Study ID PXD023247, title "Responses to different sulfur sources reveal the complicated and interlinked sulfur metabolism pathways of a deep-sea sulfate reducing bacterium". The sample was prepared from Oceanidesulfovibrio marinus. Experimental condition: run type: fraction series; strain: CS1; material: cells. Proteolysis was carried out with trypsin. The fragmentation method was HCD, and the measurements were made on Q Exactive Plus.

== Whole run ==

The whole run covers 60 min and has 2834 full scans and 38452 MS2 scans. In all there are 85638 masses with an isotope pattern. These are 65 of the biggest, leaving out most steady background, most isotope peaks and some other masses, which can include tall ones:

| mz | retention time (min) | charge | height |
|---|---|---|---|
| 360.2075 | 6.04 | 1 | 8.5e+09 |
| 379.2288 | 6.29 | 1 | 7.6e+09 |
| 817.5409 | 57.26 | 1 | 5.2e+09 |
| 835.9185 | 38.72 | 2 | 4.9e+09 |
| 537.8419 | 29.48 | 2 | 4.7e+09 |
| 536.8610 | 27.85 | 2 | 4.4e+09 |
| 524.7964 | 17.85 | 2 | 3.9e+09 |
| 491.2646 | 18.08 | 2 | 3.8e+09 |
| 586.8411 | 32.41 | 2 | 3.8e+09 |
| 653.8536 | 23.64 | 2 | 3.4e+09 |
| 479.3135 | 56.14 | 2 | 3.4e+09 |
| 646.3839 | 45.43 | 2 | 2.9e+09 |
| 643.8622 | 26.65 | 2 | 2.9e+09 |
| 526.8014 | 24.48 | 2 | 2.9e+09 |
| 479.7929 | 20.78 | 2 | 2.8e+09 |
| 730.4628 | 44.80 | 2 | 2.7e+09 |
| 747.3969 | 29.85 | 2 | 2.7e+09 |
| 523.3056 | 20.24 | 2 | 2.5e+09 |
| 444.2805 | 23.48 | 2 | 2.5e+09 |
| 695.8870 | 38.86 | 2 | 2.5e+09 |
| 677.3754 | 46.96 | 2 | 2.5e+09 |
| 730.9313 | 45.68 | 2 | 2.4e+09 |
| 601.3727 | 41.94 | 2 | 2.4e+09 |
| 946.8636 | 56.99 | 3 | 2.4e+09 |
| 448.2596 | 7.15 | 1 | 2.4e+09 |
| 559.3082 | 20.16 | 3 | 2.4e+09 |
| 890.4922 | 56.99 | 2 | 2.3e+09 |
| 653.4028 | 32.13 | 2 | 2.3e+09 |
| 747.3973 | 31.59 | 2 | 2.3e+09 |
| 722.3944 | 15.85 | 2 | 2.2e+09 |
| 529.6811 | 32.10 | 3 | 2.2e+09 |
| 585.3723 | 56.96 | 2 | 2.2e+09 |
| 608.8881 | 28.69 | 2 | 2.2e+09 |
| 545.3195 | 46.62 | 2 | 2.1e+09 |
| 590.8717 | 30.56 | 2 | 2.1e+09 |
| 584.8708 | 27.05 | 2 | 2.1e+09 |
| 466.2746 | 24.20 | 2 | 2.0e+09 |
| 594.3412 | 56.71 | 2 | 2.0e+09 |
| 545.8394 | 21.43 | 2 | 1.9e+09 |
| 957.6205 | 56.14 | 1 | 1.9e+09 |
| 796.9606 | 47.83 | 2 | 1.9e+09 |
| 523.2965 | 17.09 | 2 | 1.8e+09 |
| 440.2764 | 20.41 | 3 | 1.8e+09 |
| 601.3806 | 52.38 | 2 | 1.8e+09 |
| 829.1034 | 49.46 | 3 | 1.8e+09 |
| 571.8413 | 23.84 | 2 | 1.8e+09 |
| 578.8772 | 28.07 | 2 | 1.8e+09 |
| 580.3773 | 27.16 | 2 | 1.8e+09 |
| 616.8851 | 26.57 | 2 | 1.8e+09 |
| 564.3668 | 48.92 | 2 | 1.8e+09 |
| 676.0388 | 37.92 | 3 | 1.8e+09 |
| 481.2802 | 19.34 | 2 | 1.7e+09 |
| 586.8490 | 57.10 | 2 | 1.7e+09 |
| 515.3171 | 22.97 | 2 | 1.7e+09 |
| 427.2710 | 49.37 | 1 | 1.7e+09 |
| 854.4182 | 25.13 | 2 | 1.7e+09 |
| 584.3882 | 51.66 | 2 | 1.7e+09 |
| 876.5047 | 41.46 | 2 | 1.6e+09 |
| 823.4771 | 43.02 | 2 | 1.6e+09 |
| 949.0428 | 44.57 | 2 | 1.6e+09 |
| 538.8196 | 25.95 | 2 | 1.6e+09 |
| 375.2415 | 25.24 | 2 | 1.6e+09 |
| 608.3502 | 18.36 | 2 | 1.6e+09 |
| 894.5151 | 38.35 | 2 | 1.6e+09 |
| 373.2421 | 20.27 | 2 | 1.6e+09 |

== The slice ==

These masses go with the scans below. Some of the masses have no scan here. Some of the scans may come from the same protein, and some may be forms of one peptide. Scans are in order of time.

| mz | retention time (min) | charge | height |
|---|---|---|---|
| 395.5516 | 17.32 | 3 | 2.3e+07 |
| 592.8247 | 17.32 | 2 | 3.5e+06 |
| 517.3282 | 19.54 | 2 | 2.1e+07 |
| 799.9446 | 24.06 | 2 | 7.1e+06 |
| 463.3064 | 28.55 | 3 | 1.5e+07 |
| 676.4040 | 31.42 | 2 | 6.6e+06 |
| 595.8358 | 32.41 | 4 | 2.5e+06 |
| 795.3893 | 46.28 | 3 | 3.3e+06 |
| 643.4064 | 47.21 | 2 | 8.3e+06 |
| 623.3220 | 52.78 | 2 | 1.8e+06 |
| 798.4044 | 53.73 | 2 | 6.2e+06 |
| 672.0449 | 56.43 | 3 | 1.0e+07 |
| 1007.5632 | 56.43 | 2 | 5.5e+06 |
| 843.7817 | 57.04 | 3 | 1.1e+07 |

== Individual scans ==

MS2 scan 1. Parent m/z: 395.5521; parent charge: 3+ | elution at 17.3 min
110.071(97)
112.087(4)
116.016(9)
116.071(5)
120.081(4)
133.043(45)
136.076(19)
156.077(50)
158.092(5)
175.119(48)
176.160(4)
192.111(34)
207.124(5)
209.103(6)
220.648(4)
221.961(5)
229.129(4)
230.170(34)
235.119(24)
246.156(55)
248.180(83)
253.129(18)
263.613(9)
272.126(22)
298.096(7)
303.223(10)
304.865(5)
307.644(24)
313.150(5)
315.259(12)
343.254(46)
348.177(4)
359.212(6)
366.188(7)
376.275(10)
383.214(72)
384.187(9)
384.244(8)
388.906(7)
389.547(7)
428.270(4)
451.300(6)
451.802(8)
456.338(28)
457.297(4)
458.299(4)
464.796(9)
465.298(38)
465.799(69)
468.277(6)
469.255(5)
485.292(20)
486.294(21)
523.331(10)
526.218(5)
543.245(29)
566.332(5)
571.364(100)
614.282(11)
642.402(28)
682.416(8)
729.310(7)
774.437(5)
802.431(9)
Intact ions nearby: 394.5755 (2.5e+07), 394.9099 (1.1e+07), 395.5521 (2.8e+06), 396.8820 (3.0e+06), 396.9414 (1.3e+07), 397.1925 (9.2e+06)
Explained peaks: 175.12 = y1 +R | 246.16 = y2 +A | 383.21 = y3 +H | 192.11 = y3++ | 543.25 = y4 +C(+57.02) | 272.13 = y4++ | 614.28 = y5 +A | 307.64 = y5++ | 729.31 = y6 +D | 343.25 = b1 +(+229.16)-I | 456.34 = b2 +L | 571.36 = b3 +D | 642.40 = b4 +A | 802.43 = b5 +C(+57.02) | 158.09 = y1-NH3 | 229.13 = y2-NH3 | 366.19 = y3-NH3 | 526.22 = y4-NH3 | 263.61 = y4-NH3++ | 315.26 = a1 | 774.44 = a5 | 389.55 = precursor-H2O+++ | 209.10 = internal HA | 298.10 = internal C(+57.02)H | 110.07 = immonium H | 112.09 = immonium R-NH3 | 133.04 = immonium C(cam) | 230.17 = intact tag
Call: (+229.16)-ILDAC(+57.02)HAR, 99%
From: Isoprenyl transferase (DQK91_00345, A0A6P1ZPG1)

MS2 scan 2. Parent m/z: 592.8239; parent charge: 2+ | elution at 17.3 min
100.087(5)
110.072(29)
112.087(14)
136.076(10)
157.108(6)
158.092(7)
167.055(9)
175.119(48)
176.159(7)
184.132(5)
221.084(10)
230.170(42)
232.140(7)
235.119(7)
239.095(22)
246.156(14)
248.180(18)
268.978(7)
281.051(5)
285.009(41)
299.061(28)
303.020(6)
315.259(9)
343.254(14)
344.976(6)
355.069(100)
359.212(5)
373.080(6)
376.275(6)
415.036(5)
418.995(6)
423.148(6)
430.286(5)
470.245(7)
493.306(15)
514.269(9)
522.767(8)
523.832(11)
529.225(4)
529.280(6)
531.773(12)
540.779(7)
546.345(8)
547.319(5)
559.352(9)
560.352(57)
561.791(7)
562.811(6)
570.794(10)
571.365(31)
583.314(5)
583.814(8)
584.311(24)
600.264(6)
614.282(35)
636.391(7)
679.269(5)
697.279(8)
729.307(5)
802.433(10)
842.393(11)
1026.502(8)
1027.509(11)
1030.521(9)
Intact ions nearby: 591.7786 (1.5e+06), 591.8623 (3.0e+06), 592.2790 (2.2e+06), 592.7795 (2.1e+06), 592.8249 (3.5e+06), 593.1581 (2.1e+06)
The same neutral mass as scan 1, in a different charge state and at about the same time. Recurring here: scan 1's b1, b3, b5, y1, y2, y5 and y6.
Explained peaks: 175.12 = y1 +R | 246.16 = y2 +A | 614.28 = y5 +AC(+57.02)H | 729.31 = y6 +D | 842.39 = y7 +L | 343.25 = b1 +(+229.16)-I | 571.37 = b3 +LD | 802.43 = b5 +AC(+57.02) | 470.25 = b6++ +H | 157.11 = y1-H2O | 158.09 = y1-NH3 | 315.26 = a1 | 583.81 = precursor-H2O++ | 584.31 = precursor-NH3++ | 110.07 = immonium H | 112.09 = immonium R-NH3 | 230.17 = intact tag
Call: (+229.16)-ILDAC(+57.02)HAR, 99%
From: Isoprenyl transferase (DQK91_00345, A0A6P1ZPG1)

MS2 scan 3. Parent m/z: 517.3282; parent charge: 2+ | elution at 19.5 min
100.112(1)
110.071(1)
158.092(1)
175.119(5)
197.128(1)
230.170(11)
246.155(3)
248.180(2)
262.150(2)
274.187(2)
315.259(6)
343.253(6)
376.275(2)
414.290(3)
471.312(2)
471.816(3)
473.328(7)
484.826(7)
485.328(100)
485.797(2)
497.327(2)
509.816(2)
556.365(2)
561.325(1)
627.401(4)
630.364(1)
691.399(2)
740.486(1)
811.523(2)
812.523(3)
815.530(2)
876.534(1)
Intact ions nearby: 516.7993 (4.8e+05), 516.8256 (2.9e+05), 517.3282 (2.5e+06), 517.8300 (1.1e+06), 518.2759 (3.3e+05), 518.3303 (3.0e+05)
Explained peaks: 175.12 = y1 +R | 246.16 = y2 +A | 691.40 = y6 | 343.25 = b1 +(+229.16)-L | 414.29 = b2 +A | 158.09 = y1-NH3 | 315.26 = a1 | 230.17 = intact tag
Call: (+229.16)-LARFAAR, 55%
From: DUF58 domain-containing protein (E8L03_17985, A0ABX6NKN7), if the peptide is right

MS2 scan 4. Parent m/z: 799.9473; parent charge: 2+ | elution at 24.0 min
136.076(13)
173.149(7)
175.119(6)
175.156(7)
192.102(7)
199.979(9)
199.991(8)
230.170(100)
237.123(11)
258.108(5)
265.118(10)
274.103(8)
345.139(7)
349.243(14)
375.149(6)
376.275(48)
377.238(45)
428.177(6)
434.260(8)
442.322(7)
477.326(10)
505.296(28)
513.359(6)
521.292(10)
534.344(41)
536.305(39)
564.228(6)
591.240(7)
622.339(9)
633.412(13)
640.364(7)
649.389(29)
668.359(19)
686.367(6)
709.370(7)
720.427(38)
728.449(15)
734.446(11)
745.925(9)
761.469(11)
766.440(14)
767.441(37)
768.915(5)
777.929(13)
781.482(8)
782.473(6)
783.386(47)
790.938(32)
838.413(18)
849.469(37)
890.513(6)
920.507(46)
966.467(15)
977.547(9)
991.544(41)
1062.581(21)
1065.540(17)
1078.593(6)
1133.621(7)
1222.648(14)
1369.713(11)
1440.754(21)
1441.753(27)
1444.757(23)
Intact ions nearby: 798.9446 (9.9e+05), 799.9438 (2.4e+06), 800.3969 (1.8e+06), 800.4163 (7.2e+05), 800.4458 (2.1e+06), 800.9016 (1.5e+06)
Explained peaks: 376.28 = y1 +K(+229.16) | 477.33 = y2 +T | 534.34 = y3 +G | 633.41 = y4 +V | 761.47 = y5 +Q | 890.51 = y6 +E | 977.55 = y7 +S | 1078.59 = y8 +T | 1222.65 = y10 +GS | 377.24 = b1 +(+229.16)-F | 434.26 = b2 +G | 521.29 = b3 +S | 622.34 = b4 +T | 709.37 = b5 +S | 838.41 = b6 +E | 966.47 = b7 +Q | 1065.54 = b8 +V | 349.24 = a1 | 790.94 = precursor-H2O++ | 345.14 = internal SEQ | 230.17 = intact tag
Call: (+229.16)-FGSTSEQVGTK(+229.16), 99%
From: Isoprenyl transferase (DQK91_00345, A0A6P1ZPG1)

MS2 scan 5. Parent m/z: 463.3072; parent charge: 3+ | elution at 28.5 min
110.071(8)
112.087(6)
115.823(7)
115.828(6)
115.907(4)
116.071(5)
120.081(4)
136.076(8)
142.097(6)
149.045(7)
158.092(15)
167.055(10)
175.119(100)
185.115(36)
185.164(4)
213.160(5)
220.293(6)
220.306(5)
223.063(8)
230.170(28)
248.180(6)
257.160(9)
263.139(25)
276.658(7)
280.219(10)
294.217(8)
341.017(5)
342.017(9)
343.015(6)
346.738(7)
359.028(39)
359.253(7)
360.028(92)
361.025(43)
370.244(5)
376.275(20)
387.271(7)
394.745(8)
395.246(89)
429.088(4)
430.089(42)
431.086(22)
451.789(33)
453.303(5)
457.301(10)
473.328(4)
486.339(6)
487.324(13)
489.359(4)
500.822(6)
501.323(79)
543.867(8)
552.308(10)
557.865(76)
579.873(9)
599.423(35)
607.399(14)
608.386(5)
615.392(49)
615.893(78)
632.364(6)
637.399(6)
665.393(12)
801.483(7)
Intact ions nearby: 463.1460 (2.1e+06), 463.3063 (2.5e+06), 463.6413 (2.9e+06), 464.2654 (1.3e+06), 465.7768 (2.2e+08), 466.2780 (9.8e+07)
Explained peaks: 175.12 = y1 +R | 387.27 = y3 +LV | 486.34 = y4 +V | 599.42 = y5 +L | 801.48 = y7 +SD | 294.22 = b1++ +(+229.16)-K(+229.16) | 395.25 = b3++ +SD | 451.79 = b4++ +L | 501.32 = b5++ +V | 557.87 = b6++ +L | 607.40 = b7++ +V | 158.09 = y1-NH3 | 257.16 = y2-NH3 | 370.24 = y3-NH3 | 457.30 = precursor-H2O+++ | 185.16 = internal LV-CO | 213.16 = internal LV | 112.09 = immonium R-NH3 | 230.17 = intact tag
Call: (+229.16)-K(+229.16)SDLVLVR, 99%
From: Aminopeptidase (DQK91_10095, A0A6P1ZL25)

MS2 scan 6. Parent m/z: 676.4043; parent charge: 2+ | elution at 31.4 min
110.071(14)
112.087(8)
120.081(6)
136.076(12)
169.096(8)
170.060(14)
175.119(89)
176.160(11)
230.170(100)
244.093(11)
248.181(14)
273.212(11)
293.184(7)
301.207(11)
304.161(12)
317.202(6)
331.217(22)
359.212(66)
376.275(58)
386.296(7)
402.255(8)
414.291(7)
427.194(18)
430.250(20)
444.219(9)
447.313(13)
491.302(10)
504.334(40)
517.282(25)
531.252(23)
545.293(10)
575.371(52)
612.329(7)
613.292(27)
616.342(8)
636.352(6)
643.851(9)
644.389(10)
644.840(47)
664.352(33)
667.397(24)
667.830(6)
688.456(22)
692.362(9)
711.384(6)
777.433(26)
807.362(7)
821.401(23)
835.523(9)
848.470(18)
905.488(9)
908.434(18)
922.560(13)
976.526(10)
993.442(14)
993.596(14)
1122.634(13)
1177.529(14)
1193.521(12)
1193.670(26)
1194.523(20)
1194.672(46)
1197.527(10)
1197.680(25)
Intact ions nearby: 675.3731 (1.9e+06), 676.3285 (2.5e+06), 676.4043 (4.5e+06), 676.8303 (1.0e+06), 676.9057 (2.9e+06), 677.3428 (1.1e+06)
Explained peaks: 376.28 = y1 +K(+229.16) | 447.31 = y2 +A | 504.33 = y3 +G | 575.37 = y4 +A | 688.46 = y5 +I | 835.52 = y6 +F | 922.56 = y7 +S | 993.60 = y8 +A | 359.21 = b1 +(+229.16)-E | 430.25 = b2 +A | 517.28 = b3 +S | 664.35 = b4 +F | 777.43 = b5 +I | 848.47 = b6 +A | 905.49 = b7 +G | 976.53 = b8 +A | 331.22 = a1 | 402.26 = a2 | 636.35 = a4 | 667.40 = precursor-H2O++ | 120.08 = immonium F | 230.17 = intact tag
Call: (+229.16)-EASFIAGAK(+229.16), 99%
From: Peptide transporter (DQK91_08420, A0A6P1ZLG3)

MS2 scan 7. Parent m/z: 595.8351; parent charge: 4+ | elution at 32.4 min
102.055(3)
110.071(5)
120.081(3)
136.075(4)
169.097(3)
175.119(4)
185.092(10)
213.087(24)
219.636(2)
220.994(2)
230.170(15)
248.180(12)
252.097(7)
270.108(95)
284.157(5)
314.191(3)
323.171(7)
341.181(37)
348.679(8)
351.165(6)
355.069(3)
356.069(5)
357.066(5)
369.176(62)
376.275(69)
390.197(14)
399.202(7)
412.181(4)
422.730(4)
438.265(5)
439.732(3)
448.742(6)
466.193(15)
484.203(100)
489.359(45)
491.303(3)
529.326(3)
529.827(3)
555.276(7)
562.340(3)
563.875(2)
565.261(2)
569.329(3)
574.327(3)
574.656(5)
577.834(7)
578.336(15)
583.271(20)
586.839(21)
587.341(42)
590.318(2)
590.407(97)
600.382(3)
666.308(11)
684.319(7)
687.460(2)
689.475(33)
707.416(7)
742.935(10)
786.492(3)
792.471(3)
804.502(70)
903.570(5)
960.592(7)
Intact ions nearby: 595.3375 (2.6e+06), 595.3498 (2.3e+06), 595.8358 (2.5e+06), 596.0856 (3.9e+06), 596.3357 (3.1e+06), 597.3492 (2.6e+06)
Explained peaks: none made
Call: no peptide assigned

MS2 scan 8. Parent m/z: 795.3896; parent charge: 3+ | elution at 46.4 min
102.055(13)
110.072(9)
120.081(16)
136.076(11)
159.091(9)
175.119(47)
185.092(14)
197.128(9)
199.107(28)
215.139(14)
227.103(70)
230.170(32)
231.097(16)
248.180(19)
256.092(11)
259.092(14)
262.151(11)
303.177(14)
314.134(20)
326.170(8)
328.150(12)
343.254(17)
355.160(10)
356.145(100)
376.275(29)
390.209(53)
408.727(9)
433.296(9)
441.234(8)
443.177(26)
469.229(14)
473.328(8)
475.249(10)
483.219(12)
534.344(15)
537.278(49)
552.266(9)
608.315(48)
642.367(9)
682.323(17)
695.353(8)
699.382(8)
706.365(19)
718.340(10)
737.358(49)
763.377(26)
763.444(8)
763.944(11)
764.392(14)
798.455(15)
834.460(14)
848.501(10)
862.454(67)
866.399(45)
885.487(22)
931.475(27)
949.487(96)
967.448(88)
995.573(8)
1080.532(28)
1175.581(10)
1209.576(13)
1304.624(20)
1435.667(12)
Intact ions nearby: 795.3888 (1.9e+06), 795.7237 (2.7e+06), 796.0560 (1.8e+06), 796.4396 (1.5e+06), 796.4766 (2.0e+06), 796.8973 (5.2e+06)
Explained peaks: 175.12 = y1 +R | 303.18 = y2 +Q | 390.21 = y3 +S | 537.28 = y4 +F | 608.32 = y5 +A | 737.36 = y6 +E | 866.40 = y7 +E | 967.45 = y8 +T | 1080.53 = y9 +I | 1209.58 = y10 +E | 1435.67 = y12 +PE | 718.34 = y12++ | 343.25 = b1 +(+229.16)-L | 706.37 = b4 +M(+15.99)TD | 862.45 = b6 +GV | 949.49 = b7 +S | 1175.58 = b9 +PE | 1304.62 = b10 +E | 642.37 = b4-CH4SO | 798.46 = b6-CH4SO | 885.49 = b7-CH4SO | 931.48 = b7-H2O | 834.46 = a6 | 185.09 = internal SP | 197.13 = internal IT-H2O | 199.11 = internal PE-CO | 215.14 = internal IT | 227.10 = internal PE | 231.10 = internal TE | 259.09 = internal EE | 314.13 = internal SPE | 356.15 = internal PEE | 443.18 = internal SPEE | 469.23 = internal PEEI | 102.06 = immonium E | 120.08 = immonium F | 230.17 = intact tag
Call: (+229.16)-LM(+15.99)TDGVSPEEITEEAFSQR, 99%
From: Isoprenyl transferase (DQK91_00345, A0A6P1ZPG1)

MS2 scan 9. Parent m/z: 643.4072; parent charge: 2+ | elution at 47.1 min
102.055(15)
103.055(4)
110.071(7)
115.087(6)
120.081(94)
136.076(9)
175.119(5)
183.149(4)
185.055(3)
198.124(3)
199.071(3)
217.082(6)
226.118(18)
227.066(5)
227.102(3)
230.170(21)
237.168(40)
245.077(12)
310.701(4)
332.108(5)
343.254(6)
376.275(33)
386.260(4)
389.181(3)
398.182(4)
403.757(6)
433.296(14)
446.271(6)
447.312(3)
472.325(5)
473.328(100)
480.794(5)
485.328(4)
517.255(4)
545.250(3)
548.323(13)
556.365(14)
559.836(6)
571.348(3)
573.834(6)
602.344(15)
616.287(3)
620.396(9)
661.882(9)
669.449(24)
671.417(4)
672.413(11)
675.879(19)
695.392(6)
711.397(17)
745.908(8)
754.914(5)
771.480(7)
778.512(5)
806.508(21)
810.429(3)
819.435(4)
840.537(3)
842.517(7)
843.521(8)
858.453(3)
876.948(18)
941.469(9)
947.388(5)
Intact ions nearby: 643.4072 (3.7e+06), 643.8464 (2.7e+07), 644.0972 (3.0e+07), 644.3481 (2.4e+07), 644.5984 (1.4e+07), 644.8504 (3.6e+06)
Explained peaks: 175.12 = y1 +R | 446.27 = y4 +AIS | 840.54 = b6 | 230.17 = intact tag
Call: (+229.16)-ALLVVDAISR, 50%
From: Transcriptional regulator, IclR family protein (E8L03_12635, A0ABX6NHM0), if the peptide is right
Another precursor seems to contribute: (+229.16)-GVVAIHPGWGFASEDEAFPK(+229.16), 4+, precursor 643.85. Ions: 376.28 = y1 | 386.26 = b2 | 473.33 = y2 | 485.33 = b3 | 556.37 = b4 | 620.40 = y3 | 669.45 = b5 | 806.51 = b6

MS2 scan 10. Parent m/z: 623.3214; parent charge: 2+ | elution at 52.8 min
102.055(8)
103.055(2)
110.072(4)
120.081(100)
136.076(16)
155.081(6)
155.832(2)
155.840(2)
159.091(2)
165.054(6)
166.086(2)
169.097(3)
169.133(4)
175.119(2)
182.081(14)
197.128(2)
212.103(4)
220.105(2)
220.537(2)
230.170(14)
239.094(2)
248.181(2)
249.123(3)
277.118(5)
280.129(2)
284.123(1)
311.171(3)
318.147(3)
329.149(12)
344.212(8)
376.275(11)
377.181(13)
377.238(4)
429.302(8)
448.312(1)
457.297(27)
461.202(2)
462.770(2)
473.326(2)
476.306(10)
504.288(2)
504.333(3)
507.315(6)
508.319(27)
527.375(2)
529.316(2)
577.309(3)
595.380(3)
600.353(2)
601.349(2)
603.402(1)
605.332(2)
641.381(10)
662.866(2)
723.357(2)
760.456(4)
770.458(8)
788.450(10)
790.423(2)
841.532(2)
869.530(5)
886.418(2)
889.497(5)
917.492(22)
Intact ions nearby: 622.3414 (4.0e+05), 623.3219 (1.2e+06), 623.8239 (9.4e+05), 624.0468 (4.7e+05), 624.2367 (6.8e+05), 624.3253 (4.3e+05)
Explained peaks: 182.08 = y1 +Y | 329.15 = y2 +F | 344.21 = b1 +(+229.16)-N | 457.30 = b2 +I | 641.38 = b4 +PS | 788.45 = b5 +F | 917.49 = b6 +E | 429.30 = a2 | 760.46 = a5 | 889.50 = a6 | 249.12 = internal FE-CO | 277.12 = internal FE | 461.20 = internal PSFE | 102.06 = immonium E | 120.08 = immonium F | 136.08 = immonium Y | 230.17 = intact tag
Call: (+229.16)-NIPSFEFY, 99%
From: Aminopeptidase (DQK91_10095, A0A6P1ZL25)

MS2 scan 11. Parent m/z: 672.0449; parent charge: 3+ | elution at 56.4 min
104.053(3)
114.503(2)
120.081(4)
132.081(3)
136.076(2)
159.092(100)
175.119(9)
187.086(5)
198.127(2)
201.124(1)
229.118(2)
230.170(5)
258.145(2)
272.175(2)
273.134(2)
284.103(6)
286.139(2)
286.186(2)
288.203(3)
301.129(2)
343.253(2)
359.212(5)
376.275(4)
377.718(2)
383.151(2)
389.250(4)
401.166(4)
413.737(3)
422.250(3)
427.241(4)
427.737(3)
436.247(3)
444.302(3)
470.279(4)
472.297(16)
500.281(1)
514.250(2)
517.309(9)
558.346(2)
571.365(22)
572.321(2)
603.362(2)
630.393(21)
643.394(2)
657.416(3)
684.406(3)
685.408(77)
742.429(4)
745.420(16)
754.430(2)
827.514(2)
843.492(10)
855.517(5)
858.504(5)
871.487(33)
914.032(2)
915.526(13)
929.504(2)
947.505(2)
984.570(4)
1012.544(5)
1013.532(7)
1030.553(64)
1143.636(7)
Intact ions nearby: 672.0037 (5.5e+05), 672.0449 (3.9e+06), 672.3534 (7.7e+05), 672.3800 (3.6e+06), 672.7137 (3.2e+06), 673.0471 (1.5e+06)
Explained peaks: 175.12 = y1 +R | 288.20 = y2 +L | 389.25 = y3 +T | 517.31 = y4 +Q | 630.39 = y5 +I | 745.42 = y6 +D | 858.50 = y7 +L | 915.53 = y8 +G | 1030.55 = y9 +N(+0.98) | 1143.64 = y10 +L | 572.32 = y10++ | 359.21 = b1 +(+229.16)-E | 472.30 = b2 +I | 571.37 = b3 +V | 685.41 = b4 +N | 871.49 = b5 +W | 984.57 = b6 +L | 500.28 = y4-NH3 | 1012.54 = y9-H2O | 1013.53 = y9-NH3 | 444.30 = a2 | 657.42 = a4 | 843.49 = a5 | 201.12 = internal LN(+0.98)-CO | 229.12 = internal LN(+0.98) | 273.13 = internal NW-CO | 286.14 = internal LN(+0.98)G | 301.13 = internal NW | 401.17 = internal N(+0.98)GLD | 159.09 = immonium W | 230.17 = intact tag
Call: (+229.16)-EIVNWLN(+0.98)GLDIQTLR, 99%
From: Aminopeptidase (DQK91_10095, A0A6P1ZL25)

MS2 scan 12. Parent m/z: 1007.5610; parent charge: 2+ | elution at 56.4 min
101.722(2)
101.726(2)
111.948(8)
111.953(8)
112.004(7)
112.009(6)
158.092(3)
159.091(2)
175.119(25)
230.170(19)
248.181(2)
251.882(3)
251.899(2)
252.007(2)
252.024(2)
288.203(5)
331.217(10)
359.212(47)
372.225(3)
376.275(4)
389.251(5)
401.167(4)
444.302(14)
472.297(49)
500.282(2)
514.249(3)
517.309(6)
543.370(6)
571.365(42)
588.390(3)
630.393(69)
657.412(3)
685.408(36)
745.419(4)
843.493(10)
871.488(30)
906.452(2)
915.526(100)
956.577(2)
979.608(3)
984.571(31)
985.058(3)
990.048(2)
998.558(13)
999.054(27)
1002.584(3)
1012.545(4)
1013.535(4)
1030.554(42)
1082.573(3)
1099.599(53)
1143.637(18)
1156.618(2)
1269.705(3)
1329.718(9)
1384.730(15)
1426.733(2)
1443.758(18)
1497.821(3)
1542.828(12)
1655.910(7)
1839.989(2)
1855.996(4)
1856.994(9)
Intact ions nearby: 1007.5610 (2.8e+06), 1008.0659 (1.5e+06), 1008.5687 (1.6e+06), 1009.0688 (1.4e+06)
Same neutral mass as scan 11, in a different charge state and at about the same time. The peaks in common include scan 11's y2, y3, y4, y5, y6, y8, y9 and y10.
Explained peaks: 175.12 = y1 +R | 288.20 = y2 +L | 389.25 = y3 +T | 517.31 = y4 +Q | 630.39 = y5 +I | 745.42 = y6 +D | 915.53 = y8 +GL | 1030.55 = y9 +N(+0.98) | 1143.64 = y10 +L | 1329.72 = y11 +W | 1443.76 = y12 +N | 1542.83 = y13 +V | 1655.91 = y14 +I | 359.21 = b1 +(+229.16)-E | 472.30 = b2 +I | 571.37 = b3 +V | 685.41 = b4 +N | 871.49 = b5 +W | 984.57 = b6 +L | 1099.60 = b7 +N(+0.98) | 1156.62 = b8 +G | 1269.71 = b9 +L | 1384.73 = b10 +D | 1497.82 = b11 +I | 1839.99 = b14 +QTL | 158.09 = y1-NH3 | 372.23 = y3-NH3 | 500.28 = y4-NH3 | 1012.55 = y9-H2O | 1013.54 = y9-NH3 | 1426.73 = y12-NH3 | 1082.57 = b7-NH3 | 331.22 = a1 | 444.30 = a2 | 543.37 = a3 | 657.41 = a4 | 843.49 = a5 | 956.58 = a6 | 998.56 = precursor-H2O++ | 999.05 = precursor-NH3++ | 401.17 = internal N(+0.98)GLD | 159.09 = immonium W | 230.17 = intact tag
Call: (+229.16)-EIVNWLN(+0.98)GLDIQTLR, 99%
From: Aminopeptidase (DQK91_10095, A0A6P1ZL25)

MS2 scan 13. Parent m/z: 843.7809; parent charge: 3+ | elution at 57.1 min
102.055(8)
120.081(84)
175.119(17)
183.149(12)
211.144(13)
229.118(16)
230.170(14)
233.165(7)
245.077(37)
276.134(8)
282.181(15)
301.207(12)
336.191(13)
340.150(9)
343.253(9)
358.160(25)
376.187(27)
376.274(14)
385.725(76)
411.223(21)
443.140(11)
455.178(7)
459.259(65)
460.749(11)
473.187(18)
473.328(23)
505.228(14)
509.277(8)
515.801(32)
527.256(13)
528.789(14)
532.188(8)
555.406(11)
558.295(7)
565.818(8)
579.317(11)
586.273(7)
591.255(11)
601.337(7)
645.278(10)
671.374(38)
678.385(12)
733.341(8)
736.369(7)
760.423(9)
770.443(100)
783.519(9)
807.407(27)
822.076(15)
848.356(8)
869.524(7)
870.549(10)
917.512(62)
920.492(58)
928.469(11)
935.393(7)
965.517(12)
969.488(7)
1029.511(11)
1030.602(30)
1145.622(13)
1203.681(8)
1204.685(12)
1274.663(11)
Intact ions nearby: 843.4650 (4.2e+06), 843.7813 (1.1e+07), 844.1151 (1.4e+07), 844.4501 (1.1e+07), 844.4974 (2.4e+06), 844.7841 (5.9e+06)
Explained peaks: 175.12 = y1 +R | 645.28 = y5 | 928.47 = y8 +GLL | 1029.51 = y9 +T | 736.37 = b4 | 807.41 = b5 +A | 920.49 = b6 +L | 965.52 = y9-CH4SO | 102.06 = immonium E | 230.17 = intact tag
Call: (+229.16)-YDVEALPLAEAVTGLLHEM(+15.99)GR, 90%
From: Aminopeptidase (DQK91_10095, A0A6P1ZL25)

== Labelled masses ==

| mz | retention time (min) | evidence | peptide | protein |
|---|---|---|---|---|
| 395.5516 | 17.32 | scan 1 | (+229.16)-ILDAC(+57.02)HAR | Isoprenyl transferase (A0A6P1ZPG1) |
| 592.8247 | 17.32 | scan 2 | (+229.16)-ILDAC(+57.02)HAR | Isoprenyl transferase (A0A6P1ZPG1) |
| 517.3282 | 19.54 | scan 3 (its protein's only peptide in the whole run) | (+229.16)-LARFAAR (uncertain) | DUF58 domain-containing protein (A0ABX6NKN7), if the peptide is right (rests on one peptide) |
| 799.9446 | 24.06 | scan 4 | (+229.16)-FGSTSEQVGTK(+229.16) | Isoprenyl transferase (A0A6P1ZPG1) |
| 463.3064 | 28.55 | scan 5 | (+229.16)-K(+229.16)SDLVLVR | Aminopeptidase (A0A6P1ZL25) |
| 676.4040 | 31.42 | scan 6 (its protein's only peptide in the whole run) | (+229.16)-EASFIAGAK(+229.16) | Peptide transporter (A0A6P1ZLG3) (rests on one peptide) |
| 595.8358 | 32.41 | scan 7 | not assigned | - |
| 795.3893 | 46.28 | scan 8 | (+229.16)-LM(+15.99)TDGVSPEEITEEAFSQR | Isoprenyl transferase (A0A6P1ZPG1) |
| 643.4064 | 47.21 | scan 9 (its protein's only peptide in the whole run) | (+229.16)-ALLVVDAISR (uncertain) | Transcriptional regulator, IclR family protein (A0ABX6NHM0), if the peptide is right (rests on one peptide) |
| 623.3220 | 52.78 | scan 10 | (+229.16)-NIPSFEFY | Aminopeptidase (A0A6P1ZL25) |
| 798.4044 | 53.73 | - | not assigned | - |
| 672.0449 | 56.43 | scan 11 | (+229.16)-EIVNWLN(+0.98)GLDIQTLR | Aminopeptidase (A0A6P1ZL25) |
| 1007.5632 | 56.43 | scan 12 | (+229.16)-EIVNWLN(+0.98)GLDIQTLR | Aminopeptidase (A0A6P1ZL25) |
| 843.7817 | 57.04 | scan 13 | (+229.16)-YDVEALPLAEAVTGLLHEM(+15.99)GR | Aminopeptidase (A0A6P1ZL25) |

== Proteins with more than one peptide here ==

- Scans 1, 2, 4 and 8: 3 peptides of Isoprenyl transferase (DQK91_00345, A0A6P1ZPG1). These scans cover residues 55-62, 160-178 and 241-251 of its 252 residues.
- Scans 5, 10, 11, 12 and 13: 4 peptides of Aminopeptidase (DQK91_10095, A0A6P1ZL25). These scans cover residues 28-56, 192-206 and 231-238 of its 399 residues.